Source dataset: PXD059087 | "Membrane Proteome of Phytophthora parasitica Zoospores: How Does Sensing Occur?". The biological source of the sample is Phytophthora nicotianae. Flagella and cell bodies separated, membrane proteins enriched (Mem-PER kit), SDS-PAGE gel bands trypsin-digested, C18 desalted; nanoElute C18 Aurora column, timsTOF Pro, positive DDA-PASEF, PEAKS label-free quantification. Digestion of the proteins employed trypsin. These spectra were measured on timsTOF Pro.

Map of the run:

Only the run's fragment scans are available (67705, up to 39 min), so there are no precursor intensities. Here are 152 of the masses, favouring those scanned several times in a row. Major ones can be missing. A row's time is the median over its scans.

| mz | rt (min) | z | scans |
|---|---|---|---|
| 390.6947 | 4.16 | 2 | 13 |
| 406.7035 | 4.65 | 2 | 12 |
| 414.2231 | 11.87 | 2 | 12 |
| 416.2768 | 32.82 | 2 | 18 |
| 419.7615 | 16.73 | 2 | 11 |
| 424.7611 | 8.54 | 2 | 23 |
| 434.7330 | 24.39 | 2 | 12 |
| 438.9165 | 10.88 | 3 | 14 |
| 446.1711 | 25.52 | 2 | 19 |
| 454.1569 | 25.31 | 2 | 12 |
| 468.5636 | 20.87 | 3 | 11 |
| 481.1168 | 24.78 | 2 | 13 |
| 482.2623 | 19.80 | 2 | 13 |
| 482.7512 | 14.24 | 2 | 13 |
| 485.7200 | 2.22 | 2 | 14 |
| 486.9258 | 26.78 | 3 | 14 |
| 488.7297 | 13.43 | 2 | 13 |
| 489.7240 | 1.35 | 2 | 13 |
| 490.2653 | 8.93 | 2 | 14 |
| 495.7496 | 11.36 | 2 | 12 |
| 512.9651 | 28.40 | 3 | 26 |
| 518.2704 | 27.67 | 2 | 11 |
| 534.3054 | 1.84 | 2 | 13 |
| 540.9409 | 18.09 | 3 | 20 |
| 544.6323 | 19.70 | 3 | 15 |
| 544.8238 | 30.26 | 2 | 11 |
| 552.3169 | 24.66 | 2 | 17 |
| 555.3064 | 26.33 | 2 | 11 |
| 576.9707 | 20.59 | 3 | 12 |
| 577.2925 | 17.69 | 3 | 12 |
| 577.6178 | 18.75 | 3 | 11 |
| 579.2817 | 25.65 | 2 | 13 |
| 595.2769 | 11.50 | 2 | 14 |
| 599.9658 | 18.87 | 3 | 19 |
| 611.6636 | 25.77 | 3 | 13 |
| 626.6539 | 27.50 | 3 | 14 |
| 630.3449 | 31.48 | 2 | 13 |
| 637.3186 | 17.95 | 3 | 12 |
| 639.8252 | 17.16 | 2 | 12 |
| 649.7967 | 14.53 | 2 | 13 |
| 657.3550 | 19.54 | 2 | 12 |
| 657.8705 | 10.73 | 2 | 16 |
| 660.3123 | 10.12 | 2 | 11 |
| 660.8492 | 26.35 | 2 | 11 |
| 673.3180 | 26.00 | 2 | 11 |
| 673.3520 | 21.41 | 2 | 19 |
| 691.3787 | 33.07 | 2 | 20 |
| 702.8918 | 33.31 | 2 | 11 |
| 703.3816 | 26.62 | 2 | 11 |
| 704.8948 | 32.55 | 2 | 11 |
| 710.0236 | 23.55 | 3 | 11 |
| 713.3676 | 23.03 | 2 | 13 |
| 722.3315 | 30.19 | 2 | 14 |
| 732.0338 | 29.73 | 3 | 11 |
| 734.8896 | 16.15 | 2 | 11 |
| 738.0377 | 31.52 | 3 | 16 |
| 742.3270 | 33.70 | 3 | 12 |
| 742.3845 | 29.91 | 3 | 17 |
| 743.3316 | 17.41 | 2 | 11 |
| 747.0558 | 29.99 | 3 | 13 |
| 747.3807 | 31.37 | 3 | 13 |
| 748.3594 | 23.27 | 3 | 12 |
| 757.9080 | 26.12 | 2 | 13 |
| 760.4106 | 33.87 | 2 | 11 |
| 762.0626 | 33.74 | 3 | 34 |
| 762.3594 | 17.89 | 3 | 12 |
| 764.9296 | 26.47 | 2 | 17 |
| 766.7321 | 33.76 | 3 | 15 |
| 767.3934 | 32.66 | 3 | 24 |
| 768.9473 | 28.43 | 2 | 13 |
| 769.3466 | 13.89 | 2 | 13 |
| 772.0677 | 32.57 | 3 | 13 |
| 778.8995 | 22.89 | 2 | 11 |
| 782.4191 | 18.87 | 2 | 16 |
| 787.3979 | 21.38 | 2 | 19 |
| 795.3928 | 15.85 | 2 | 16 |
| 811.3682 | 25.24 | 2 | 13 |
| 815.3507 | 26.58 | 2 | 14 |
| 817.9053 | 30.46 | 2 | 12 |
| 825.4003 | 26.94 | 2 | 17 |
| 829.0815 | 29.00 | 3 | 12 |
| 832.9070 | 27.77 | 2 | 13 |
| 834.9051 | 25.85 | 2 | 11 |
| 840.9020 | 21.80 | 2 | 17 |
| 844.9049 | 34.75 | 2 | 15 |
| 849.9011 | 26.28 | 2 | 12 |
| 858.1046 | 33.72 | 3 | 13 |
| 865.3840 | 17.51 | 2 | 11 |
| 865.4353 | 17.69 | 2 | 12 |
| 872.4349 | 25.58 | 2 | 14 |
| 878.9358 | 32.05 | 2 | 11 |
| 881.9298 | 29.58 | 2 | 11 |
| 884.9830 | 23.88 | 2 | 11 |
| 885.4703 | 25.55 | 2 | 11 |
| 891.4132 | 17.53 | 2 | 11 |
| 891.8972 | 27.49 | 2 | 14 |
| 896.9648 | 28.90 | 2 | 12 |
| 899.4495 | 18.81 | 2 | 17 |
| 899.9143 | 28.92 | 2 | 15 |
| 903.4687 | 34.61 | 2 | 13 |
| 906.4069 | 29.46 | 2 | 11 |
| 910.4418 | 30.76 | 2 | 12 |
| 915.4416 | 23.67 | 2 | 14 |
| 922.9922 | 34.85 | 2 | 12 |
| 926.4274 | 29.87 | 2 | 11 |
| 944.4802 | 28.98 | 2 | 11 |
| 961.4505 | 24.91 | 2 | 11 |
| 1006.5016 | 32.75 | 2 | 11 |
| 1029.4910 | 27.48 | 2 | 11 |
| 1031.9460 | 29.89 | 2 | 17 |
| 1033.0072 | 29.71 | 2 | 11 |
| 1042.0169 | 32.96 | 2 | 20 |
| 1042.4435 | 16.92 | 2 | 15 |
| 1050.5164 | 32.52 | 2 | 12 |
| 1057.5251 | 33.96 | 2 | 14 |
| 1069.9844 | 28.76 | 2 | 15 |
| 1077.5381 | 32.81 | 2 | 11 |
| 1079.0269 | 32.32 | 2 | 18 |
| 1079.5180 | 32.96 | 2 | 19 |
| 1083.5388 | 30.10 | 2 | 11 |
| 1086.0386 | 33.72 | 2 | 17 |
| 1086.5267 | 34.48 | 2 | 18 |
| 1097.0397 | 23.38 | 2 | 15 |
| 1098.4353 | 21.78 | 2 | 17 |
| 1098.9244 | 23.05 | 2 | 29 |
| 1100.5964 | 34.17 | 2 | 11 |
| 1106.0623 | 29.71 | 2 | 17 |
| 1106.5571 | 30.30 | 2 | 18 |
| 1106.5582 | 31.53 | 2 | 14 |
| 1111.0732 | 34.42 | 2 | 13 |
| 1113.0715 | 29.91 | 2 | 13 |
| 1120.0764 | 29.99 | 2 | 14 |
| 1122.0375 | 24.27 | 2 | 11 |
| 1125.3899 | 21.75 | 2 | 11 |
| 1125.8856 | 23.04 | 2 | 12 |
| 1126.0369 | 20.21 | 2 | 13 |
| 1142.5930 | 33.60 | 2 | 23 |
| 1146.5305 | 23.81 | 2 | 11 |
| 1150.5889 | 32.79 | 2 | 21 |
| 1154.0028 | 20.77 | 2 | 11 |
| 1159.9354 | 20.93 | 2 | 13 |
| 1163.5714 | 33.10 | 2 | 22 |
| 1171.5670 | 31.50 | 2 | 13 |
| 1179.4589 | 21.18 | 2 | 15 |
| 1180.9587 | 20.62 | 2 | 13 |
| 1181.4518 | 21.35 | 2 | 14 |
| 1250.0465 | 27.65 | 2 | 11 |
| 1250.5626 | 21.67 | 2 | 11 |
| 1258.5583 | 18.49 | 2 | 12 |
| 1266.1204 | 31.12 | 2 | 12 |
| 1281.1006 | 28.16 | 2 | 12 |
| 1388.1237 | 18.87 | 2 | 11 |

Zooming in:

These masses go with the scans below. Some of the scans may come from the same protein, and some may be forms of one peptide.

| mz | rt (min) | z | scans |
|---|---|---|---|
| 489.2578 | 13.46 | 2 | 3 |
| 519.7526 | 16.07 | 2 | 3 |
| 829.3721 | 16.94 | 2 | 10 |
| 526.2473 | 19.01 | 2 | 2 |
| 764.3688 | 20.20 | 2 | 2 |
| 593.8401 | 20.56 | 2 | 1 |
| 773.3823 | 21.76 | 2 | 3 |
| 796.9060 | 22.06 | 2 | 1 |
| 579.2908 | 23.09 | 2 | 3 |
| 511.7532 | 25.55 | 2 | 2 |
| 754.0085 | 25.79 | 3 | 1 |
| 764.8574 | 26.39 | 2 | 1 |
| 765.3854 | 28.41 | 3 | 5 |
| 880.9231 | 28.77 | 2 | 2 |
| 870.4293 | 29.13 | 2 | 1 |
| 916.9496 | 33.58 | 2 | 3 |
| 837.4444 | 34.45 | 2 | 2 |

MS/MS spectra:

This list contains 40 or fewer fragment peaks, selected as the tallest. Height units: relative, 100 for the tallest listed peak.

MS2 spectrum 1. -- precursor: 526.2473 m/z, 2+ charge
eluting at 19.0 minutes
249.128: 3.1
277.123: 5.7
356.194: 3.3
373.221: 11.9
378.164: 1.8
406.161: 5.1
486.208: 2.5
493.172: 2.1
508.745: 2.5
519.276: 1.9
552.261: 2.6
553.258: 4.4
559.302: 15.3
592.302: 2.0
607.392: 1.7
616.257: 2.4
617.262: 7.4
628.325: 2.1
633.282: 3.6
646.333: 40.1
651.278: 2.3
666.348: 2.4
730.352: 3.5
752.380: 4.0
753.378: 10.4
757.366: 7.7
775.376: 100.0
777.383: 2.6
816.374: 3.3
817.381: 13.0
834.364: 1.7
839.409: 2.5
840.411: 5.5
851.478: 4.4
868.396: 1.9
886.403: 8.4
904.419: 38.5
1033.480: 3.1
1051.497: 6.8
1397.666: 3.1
Sequence: FEESWPTR
How sure: 99%
Peak assignments: 373.22 is y3+, 559.30 is y4+, 646.33 is y5+, 775.38 is y6+, 904.42 is y7+, 406.16 is b3+, 356.19 is y3-NH3+, 628.33 is y5-H2O+, 757.37 is y6-H2O+, 886.40 is y7-H2O+, 378.16 is a3+

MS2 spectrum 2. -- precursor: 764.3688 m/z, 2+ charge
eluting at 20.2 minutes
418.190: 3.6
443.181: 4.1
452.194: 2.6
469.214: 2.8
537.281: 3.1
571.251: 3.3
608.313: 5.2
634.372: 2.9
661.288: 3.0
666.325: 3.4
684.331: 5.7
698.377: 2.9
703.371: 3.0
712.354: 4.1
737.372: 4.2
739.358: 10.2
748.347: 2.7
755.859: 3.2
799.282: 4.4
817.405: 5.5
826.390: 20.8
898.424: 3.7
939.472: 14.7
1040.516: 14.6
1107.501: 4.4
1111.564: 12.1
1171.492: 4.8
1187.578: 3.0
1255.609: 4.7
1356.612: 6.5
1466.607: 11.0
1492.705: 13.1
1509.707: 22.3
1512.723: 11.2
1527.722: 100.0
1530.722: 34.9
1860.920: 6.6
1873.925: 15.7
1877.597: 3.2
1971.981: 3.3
Sequence: NGTGSATLSMAYAGAR
How sure: 99%
Peak assignments: 537.28 is y5+, 608.31 is y6+, 739.36 is y7+, 826.39 is y8+, 939.47 is y9+, 1040.52 is y10+, 1111.56 is y11+, 1255.61 is y13+, 571.25 is b7-H2O+, 684.33 is b8-H2O+, 755.86 is prec-NH3++, 1527.72 is prec+

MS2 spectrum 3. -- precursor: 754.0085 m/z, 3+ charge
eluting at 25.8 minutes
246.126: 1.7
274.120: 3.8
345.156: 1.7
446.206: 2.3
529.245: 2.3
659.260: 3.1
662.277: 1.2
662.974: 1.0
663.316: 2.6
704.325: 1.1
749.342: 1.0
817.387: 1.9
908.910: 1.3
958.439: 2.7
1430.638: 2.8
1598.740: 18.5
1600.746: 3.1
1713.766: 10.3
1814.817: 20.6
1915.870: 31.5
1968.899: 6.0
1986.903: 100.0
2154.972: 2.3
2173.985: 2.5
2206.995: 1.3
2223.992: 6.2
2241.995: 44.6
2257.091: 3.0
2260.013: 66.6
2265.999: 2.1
Sequence: SWATTDPAFHGGTNPEWTER
How sure: 90%
Peak assignments: 817.39 is y6+, 1430.64 is y12+, 1598.74 is y14+, 1713.77 is y15+, 1814.82 is y16+, 1915.87 is y17+, 958.44 is y17++, 1986.90 is y18+, 662.97 is y18+++, 274.12 is b2+, 345.16 is b3+, 446.21 is b4+, 662.28 is b6+, 1968.90 is y18-H2O+, 2154.97 is y19-H2O+, 529.25 is b5-H2O+, 246.13 is a2+, 2260.01 is prec+

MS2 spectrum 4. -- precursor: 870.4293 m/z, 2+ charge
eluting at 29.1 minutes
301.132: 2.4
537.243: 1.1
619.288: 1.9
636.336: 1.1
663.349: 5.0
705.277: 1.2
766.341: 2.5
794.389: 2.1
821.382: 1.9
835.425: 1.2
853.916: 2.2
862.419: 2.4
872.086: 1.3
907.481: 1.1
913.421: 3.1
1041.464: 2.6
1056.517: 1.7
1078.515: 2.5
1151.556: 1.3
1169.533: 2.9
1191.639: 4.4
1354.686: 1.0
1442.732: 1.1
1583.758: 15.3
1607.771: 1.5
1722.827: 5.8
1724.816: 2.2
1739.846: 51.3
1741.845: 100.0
Sequence: VGPGFIQQFQTTC[Carbamidomethyl]EK
How sure: 90%
Peak assignments: 537.24 is y4+, 766.34 is y6+, 913.42 is y7+, 1041.46 is y8+, 1169.53 is y9+, 1583.76 is y13+, 1739.85 is prec+
Probably mixed in: YHSYLGNIMPVYER, charge 2, m/z 871.43; its peaks: 301.13 is b2+, 663.35 is y5+, 794.39 is y6+, 907.48 is y7+, 1354.69 is y11+

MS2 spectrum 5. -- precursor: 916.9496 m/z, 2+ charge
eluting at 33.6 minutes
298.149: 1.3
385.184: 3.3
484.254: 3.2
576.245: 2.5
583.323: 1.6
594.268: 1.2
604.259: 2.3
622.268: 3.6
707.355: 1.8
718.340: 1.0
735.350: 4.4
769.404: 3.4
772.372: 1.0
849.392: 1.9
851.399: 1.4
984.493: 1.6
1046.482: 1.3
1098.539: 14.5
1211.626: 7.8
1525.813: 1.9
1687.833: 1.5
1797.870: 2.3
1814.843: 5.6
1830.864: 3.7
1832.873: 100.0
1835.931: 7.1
Sequence: SYNAWLNC[Carbamidomethyl]LNREHR
How sure: 60%
Alternatives: something else, probability 40%
Peak assignments: 984.49 is y7+, 1098.54 is y8+, 1211.63 is y9+, 622.27 is b5+, 735.35 is b6+, 849.39 is b7+, 604.26 is b5-H2O+, 718.34 is b6-NH3+, 707.36 is a6+, 1832.87 is prec+

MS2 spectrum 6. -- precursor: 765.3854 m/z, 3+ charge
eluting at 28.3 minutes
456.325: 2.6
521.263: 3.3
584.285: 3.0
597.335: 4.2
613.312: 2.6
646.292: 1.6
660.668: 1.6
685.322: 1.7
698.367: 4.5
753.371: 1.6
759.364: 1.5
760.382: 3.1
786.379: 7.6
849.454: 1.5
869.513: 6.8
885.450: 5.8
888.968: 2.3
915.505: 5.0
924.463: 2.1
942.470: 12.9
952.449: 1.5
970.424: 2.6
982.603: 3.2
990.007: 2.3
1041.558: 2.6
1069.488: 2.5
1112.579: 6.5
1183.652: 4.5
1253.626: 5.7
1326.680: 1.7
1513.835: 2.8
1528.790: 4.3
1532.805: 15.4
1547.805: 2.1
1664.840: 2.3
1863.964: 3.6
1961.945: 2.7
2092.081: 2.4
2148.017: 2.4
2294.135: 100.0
Sequence: no reliable match

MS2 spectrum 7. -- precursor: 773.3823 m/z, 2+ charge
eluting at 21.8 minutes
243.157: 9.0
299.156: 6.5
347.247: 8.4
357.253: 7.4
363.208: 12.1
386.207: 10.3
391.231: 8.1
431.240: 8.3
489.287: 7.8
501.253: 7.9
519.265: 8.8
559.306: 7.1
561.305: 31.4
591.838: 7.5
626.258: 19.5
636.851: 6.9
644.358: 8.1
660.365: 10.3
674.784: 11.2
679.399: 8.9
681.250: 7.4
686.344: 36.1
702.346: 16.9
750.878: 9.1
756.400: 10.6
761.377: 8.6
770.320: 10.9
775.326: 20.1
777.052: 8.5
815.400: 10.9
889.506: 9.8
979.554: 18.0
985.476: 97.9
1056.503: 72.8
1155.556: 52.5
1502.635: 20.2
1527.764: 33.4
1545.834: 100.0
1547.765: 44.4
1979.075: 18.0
Sequence: AATFVAGNQNWNPR
How sure: 90%
Peak assignments: 386.21 is y3+, 686.34 is y5+, 985.48 is y8+, 1056.50 is y9+, 1155.56 is y10+, 702.35 is y12++, 561.31 is b6+

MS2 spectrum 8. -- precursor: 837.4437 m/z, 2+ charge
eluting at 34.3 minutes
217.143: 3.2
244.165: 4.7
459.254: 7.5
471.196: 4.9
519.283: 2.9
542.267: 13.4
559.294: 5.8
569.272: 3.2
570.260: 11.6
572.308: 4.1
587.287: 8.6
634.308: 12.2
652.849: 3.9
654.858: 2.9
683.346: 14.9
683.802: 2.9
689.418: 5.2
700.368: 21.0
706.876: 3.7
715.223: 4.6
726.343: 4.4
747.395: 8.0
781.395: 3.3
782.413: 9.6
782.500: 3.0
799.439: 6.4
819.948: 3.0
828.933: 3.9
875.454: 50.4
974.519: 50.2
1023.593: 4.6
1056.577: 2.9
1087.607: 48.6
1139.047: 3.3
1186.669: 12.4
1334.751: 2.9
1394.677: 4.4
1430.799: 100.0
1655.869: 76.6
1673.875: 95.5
Sequence: QDPFVLVQLDSSTPK
How sure: 99%
Peak assignments: 244.17 is y2+, 519.28 is y5+, 634.31 is y6+, 747.40 is y7+, 875.45 is y8+, 974.52 is y9+, 1087.61 is y10+, 1186.67 is y11+, 1430.80 is y13+, 587.29 is b5+, 700.37 is b6+, 799.44 is b7+, 471.20 is b4-NH3+, 569.27 is b5-H2O+, 570.26 is b5-NH3+, 683.35 is b6-NH3+, 782.41 is b7-NH3+, 559.29 is a5+, 828.93 is prec-NH3++, 1673.88 is prec+

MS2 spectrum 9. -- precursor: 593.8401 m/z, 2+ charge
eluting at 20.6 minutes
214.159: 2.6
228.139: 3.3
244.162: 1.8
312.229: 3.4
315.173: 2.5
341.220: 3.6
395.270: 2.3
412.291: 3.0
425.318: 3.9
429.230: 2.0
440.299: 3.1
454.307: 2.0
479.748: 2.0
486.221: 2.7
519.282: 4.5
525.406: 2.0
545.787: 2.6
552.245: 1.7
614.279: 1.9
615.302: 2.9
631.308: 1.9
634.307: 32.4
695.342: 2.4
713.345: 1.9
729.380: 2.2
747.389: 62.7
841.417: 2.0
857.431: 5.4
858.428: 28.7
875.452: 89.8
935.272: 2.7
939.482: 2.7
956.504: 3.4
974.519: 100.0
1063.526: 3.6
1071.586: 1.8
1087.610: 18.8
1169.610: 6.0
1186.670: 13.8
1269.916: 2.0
Relative to scan 8, the neutral mass is about 487.21 Da lighter. Shared peaks include scan 8's y2+, y5+, y6+, y7+, y8+, y9+ and y10+. Moved by the same mass: scan 8's b7+ to 312.23 (b3+ here).
Sequence: VLVQLDSSTPK
How sure: 99%
Peak assignments: 244.16 is y2+, 519.28 is y5+, 634.31 is y6+, 747.39 is y7+, 875.45 is y8+, 974.52 is y9+, 1087.61 is y10+, 312.23 is b3+, 729.38 is y7-H2O+, 857.43 is y8-H2O+, 858.43 is y8-NH3+, 429.23 is y8-H2O++, 956.50 is y9-H2O+, 1186.67 is prec+, 341.22 is int LVQ, 454.31 is int LVQL

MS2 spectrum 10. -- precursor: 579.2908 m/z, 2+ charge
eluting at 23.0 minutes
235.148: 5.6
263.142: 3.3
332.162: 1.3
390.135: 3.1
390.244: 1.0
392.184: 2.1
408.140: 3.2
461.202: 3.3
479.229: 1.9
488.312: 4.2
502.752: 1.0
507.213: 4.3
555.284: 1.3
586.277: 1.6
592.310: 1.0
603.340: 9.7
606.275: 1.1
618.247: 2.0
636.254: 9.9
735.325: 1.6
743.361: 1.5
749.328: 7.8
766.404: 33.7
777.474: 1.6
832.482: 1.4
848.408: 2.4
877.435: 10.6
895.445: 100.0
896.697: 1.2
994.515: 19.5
Sequence: YVEYDVELK
How sure: 99%
Peak assignments: 488.31 is y4+, 603.34 is y5+, 766.40 is y6+, 895.45 is y7+, 994.52 is y8+, 263.14 is b2+, 392.18 is b3+, 877.44 is y7-H2O+, 235.15 is a2+, 390.14 is int EYD-H2O, 408.14 is int EYD, 507.21 is int VEYD

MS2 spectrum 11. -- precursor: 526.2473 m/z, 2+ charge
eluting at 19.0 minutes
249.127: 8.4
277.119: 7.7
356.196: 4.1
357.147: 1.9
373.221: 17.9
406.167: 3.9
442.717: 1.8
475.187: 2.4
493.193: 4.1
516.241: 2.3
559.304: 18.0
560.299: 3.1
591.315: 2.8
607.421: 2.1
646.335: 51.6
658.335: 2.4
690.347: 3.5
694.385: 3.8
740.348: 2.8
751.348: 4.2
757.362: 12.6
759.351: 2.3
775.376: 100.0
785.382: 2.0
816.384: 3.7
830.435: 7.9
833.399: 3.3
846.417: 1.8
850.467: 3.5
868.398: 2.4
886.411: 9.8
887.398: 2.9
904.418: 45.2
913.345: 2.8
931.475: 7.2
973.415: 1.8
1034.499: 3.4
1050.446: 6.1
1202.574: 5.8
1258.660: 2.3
The same precursor as scan 1 and at about the same time. Recurring here: scan 1's b3+, y3+, y4+, y5+, y6+ and y7+.
Sequence: FEESWPTR
How sure: 99%
Peak assignments: 373.22 is y3+, 559.30 is y4+, 646.34 is y5+, 775.38 is y6+, 904.42 is y7+, 277.12 is b2+, 406.17 is b3+, 493.19 is b4+, 356.20 is y3-NH3+, 757.36 is y6-H2O+, 886.41 is y7-H2O+, 887.40 is y7-NH3+, 475.19 is b4-H2O+, 249.13 is a2+

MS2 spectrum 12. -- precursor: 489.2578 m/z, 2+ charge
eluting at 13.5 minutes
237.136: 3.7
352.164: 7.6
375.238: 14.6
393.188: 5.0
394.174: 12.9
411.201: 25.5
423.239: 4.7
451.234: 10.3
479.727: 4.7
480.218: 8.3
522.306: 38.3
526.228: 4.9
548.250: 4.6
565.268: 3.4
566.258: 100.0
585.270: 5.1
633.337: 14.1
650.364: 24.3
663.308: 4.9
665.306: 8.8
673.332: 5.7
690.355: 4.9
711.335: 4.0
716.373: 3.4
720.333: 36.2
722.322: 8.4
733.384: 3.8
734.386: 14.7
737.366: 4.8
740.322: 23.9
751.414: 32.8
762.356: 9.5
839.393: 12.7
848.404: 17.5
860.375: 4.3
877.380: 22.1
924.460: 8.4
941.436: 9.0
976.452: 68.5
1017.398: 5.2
Sequence: EPTQFTVR
How sure: 98%
Peak assignments: 375.24 is y3+, 522.31 is y4+, 650.36 is y5+, 751.41 is y6+, 633.34 is y5-NH3+, 734.39 is y6-NH3+, 585.27 is b5-H2O+

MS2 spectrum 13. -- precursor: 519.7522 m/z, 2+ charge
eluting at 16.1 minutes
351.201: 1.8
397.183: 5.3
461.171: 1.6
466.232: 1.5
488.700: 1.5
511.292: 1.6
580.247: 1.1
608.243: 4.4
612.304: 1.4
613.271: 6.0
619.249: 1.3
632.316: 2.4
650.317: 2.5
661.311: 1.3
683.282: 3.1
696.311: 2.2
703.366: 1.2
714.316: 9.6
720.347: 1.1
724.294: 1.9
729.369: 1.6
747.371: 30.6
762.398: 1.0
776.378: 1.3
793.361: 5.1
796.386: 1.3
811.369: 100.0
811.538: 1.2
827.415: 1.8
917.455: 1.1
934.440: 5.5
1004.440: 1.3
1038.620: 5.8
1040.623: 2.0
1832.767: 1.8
Sequence: NLPTM[Oxidation]DFGK
How sure: 99%
Peak assignments: 351.20 is y3+, 466.23 is y4+, 613.27 is y5+, 714.32 is y6+, 811.37 is y7+, 650.32 is y6-CH4SO+, 696.31 is y6-H2O+, 747.37 is y7-CH4SO+, 793.36 is y7-H2O+, 397.18 is y7-H2O++, 461.17 is int PTM[Oxidation]D, 608.24 is int PTM[Oxidation]DF

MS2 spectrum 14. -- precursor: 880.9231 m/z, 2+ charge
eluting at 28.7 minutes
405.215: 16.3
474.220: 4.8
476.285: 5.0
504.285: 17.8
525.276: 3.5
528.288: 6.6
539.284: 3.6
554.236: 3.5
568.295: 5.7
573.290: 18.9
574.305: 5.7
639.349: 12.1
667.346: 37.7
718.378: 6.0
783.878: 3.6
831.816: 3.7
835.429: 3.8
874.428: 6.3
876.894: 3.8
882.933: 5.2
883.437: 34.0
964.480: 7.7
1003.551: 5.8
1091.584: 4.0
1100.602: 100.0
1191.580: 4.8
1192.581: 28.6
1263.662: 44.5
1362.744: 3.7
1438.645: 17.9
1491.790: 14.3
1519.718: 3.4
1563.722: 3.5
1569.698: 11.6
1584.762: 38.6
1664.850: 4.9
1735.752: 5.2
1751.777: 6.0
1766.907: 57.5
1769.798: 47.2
Sequence: no confident match

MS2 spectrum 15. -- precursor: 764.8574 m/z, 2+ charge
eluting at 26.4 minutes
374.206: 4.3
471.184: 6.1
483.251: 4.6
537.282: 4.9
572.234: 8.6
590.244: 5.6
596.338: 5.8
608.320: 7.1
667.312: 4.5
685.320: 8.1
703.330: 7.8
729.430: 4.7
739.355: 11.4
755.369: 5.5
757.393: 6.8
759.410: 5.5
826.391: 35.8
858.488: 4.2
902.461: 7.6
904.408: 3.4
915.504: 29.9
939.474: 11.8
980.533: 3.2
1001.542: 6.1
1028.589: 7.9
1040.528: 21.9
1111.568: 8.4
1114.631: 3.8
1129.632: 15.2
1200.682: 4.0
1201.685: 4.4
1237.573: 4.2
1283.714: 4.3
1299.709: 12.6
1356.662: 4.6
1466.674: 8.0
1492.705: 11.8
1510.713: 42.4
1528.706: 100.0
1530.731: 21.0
Compared with scan 2, this peptide measures about 0.98 Da heavier. Recurring here: that scan's y5+, y6+, y7+, y8+, y9+, y10+ and y11+.
Sequence: N[Deamidated]GTGSATLSMAYAGAR
How sure: 95%
Peak assignments: 537.28 is y5+, 608.32 is y6+, 739.36 is y7+, 826.39 is y8+, 939.47 is y9+, 1040.53 is y10+, 1111.57 is y11+, 1356.66 is y14+, 590.24 is b7+, 703.33 is b8+, 471.18 is b6-H2O+, 572.23 is b7-H2O+, 685.32 is b8-H2O+, 1528.71 is prec+

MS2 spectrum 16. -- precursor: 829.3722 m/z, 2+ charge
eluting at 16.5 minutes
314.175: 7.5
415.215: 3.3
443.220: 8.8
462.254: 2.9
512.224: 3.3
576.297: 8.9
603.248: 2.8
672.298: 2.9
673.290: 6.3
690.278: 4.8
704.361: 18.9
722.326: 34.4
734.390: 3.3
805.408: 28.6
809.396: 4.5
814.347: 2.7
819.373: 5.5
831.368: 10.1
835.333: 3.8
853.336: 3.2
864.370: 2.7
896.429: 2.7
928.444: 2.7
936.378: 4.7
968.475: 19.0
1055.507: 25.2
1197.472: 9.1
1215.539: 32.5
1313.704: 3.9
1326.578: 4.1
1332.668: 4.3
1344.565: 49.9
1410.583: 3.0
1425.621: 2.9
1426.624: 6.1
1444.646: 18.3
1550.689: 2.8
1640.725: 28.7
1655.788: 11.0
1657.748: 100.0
Sequence: DVVEC[Carbamidomethyl]SYTQNDVTK
How sure: 99%
Peak assignments: 462.25 is y4+, 576.30 is y5+, 704.36 is y6+, 805.41 is y7+, 968.48 is y8+, 1055.51 is y9+, 1215.54 is y10+, 1344.57 is y11+, 722.33 is y12++, 314.18 is b3+, 443.22 is b4+, 603.25 is b5+, 690.28 is b6+, 853.34 is b7+, 1410.58 is b12+, 1326.58 is y11-H2O+, 1425.62 is y12-H2O+, 1426.62 is y12-NH3+, 835.33 is b7-H2O+, 936.38 is b8-H2O+, 1657.75 is prec+

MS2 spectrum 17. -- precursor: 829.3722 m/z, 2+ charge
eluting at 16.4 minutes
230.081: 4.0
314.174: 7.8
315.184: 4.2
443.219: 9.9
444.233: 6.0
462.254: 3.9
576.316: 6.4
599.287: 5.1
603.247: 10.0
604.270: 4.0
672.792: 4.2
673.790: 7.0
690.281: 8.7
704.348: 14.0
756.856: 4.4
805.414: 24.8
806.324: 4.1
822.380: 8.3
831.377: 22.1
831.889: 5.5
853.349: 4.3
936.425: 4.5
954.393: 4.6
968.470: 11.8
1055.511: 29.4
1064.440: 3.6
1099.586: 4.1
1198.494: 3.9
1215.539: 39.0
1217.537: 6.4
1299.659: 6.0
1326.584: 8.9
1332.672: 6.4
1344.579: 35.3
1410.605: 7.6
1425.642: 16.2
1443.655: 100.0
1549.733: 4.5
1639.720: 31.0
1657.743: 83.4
The same precursor as scan 16 and at about the same time. Shared peaks include that scan's b12+, y4+, y6+, y7+, y8+, y9+, y10+ and y11+.
Sequence: DVVEC[Carbamidomethyl]SYTQNDVTK
How sure: 99%
Peak assignments: 462.25 is y4+, 704.35 is y6+, 805.41 is y7+, 968.47 is y8+, 1055.51 is y9+, 1215.54 is y10+, 1344.58 is y11+, 672.79 is y11++, 1443.66 is y12+, 314.17 is b3+, 443.22 is b4+, 603.25 is b5+, 690.28 is b6+, 853.35 is b7+, 954.39 is b8+, 1410.61 is b12+, 1198.49 is y10-NH3+, 1326.58 is y11-H2O+, 1425.64 is y12-H2O+, 1064.44 is b9-H2O+, 1657.74 is prec+, 230.08 is int ND

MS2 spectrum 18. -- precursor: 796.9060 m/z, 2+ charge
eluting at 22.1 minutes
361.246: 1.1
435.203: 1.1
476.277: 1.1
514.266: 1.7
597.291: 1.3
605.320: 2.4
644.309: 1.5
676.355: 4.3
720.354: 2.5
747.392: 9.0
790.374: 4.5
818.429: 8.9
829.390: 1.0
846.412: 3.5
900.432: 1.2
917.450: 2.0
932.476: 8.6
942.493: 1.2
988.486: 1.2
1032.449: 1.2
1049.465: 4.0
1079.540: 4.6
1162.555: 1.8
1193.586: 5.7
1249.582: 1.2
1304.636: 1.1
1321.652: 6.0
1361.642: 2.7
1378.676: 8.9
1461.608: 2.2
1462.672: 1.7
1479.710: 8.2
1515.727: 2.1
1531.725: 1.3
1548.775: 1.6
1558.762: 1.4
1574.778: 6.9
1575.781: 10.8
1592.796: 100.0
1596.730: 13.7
Sequence: LTGQNFNAAAEDTLK
How sure: 99%
Peak assignments: 361.25 is y3+, 476.28 is y4+, 605.32 is y5+, 676.36 is y6+, 747.39 is y7+, 818.43 is y8+, 932.48 is y9+, 1079.54 is y10+, 1193.59 is y11+, 597.29 is y11++, 1321.65 is y12+, 1378.68 is y13+, 1479.71 is y14+, 514.27 is b5+, 846.41 is b8+, 917.45 is b9+, 988.49 is b10+, 1304.64 is y12-NH3+, 1361.64 is y13-NH3+, 1462.67 is y14-NH3+, 644.31 is b6-NH3+, 829.39 is b8-NH3+, 900.43 is b9-NH3+, 1592.80 is prec+

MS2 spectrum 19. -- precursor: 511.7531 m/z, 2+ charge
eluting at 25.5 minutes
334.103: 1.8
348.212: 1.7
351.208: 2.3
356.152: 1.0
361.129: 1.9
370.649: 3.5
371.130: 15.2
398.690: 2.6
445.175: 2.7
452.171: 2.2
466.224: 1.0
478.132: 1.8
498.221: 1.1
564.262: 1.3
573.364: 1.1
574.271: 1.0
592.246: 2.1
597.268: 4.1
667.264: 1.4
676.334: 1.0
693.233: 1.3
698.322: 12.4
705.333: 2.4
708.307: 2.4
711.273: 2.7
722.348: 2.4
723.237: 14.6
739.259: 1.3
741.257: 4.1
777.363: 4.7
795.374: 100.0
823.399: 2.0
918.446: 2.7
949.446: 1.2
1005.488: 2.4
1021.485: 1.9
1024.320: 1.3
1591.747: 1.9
Against scan 13, this peptide measures about 16.00 Da lighter. The peaks in common include that scan's y3+ and y4+. Shifted by that mass: that scan's y5+ to 597.27, y6+ to 698.32, y7+ to 795.37.
Sequence: NLPTMDFGK
How sure: 99%
Peak assignments: 351.21 is y3+, 466.22 is y4+, 597.27 is y5+, 698.32 is y6+, 795.37 is y7+, 777.36 is y7-H2O+, 445.18 is int PTMD, 592.25 is int PTMDF

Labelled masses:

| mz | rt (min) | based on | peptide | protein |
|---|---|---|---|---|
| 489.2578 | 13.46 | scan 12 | EPTQFTVR | C2 domain-containing protein (A0A0W8C9H9) |
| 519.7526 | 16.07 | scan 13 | NLPTM[Oxidation]DFGK | C2 domain-containing protein (A0A0W8C9H9) |
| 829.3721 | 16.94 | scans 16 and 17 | DVVEC[Carbamidomethyl]SYTQNDVTK | Malate dehydrogenase (W2GZQ5) |
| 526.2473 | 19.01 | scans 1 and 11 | FEESWPTR | Phospholipase (W2GLC5) |
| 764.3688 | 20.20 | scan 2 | NGTGSATLSMAYAGAR | Malate dehydrogenase (W2GZQ5) |
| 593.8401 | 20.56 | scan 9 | VLVQLDSSTPK | C2 domain-containing protein (A0A0W8C9H9) |
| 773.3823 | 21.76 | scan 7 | AATFVAGNQNWNPR | Malate dehydrogenase (W2GZQ5) |
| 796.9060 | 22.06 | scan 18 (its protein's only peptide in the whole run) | LTGQNFNAAAEDTLK | Ribophorin II (W2IIR5) (rests on one peptide) |
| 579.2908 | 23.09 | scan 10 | YVEYDVELK | Phospholipase (W2GLC5) |
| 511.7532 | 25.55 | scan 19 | NLPTMDFGK | C2 domain-containing protein (A0A0W8C9H9) |
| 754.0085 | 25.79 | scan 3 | SWATTDPAFHGGTNPEWTER | C2 domain-containing protein (A0A0W8C9H9) |
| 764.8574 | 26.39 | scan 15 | N[Deamidated]GTGSATLSMAYAGAR | Malate dehydrogenase (W2GZQ5) |
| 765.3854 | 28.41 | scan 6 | unknown | - |
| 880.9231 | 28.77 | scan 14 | unknown | - |
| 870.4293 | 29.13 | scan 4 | VGPGFIQQFQTTC[Carbamidomethyl]EK | Chaperone DnaJ (W2FY27) |
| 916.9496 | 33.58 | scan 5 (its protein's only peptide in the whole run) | SYNAWLNC[Carbamidomethyl]LNREHR (uncertain) | Uncharacterized protein (W2MPQ0), if the peptide is right (rests on one peptide) |
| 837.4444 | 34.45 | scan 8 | QDPFVLVQLDSSTPK | C2 domain-containing protein (A0A0W8C9H9) |

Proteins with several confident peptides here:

- Scans 1, 10 and 11: 2 peptides of Phospholipase (L915_11109, W2GLC5). These scans cover residues 97-113 of its 1117 residues.
- Scans 2, 7, 15, 16 and 17: 3 peptides of Malate dehydrogenase (AM587_10008655, W2GZQ5). These scans cover residues 176-189, 240-255 and 269-282 of its 335 residues.
- Scans 3, 8, 9, 12, 13 and 19: 5 peptides of C2 domain-containing protein (AM587_10012115, A0A0W8C9H9). These scans cover residues 100-108, 110-144 and 194-201 of its 383 residues.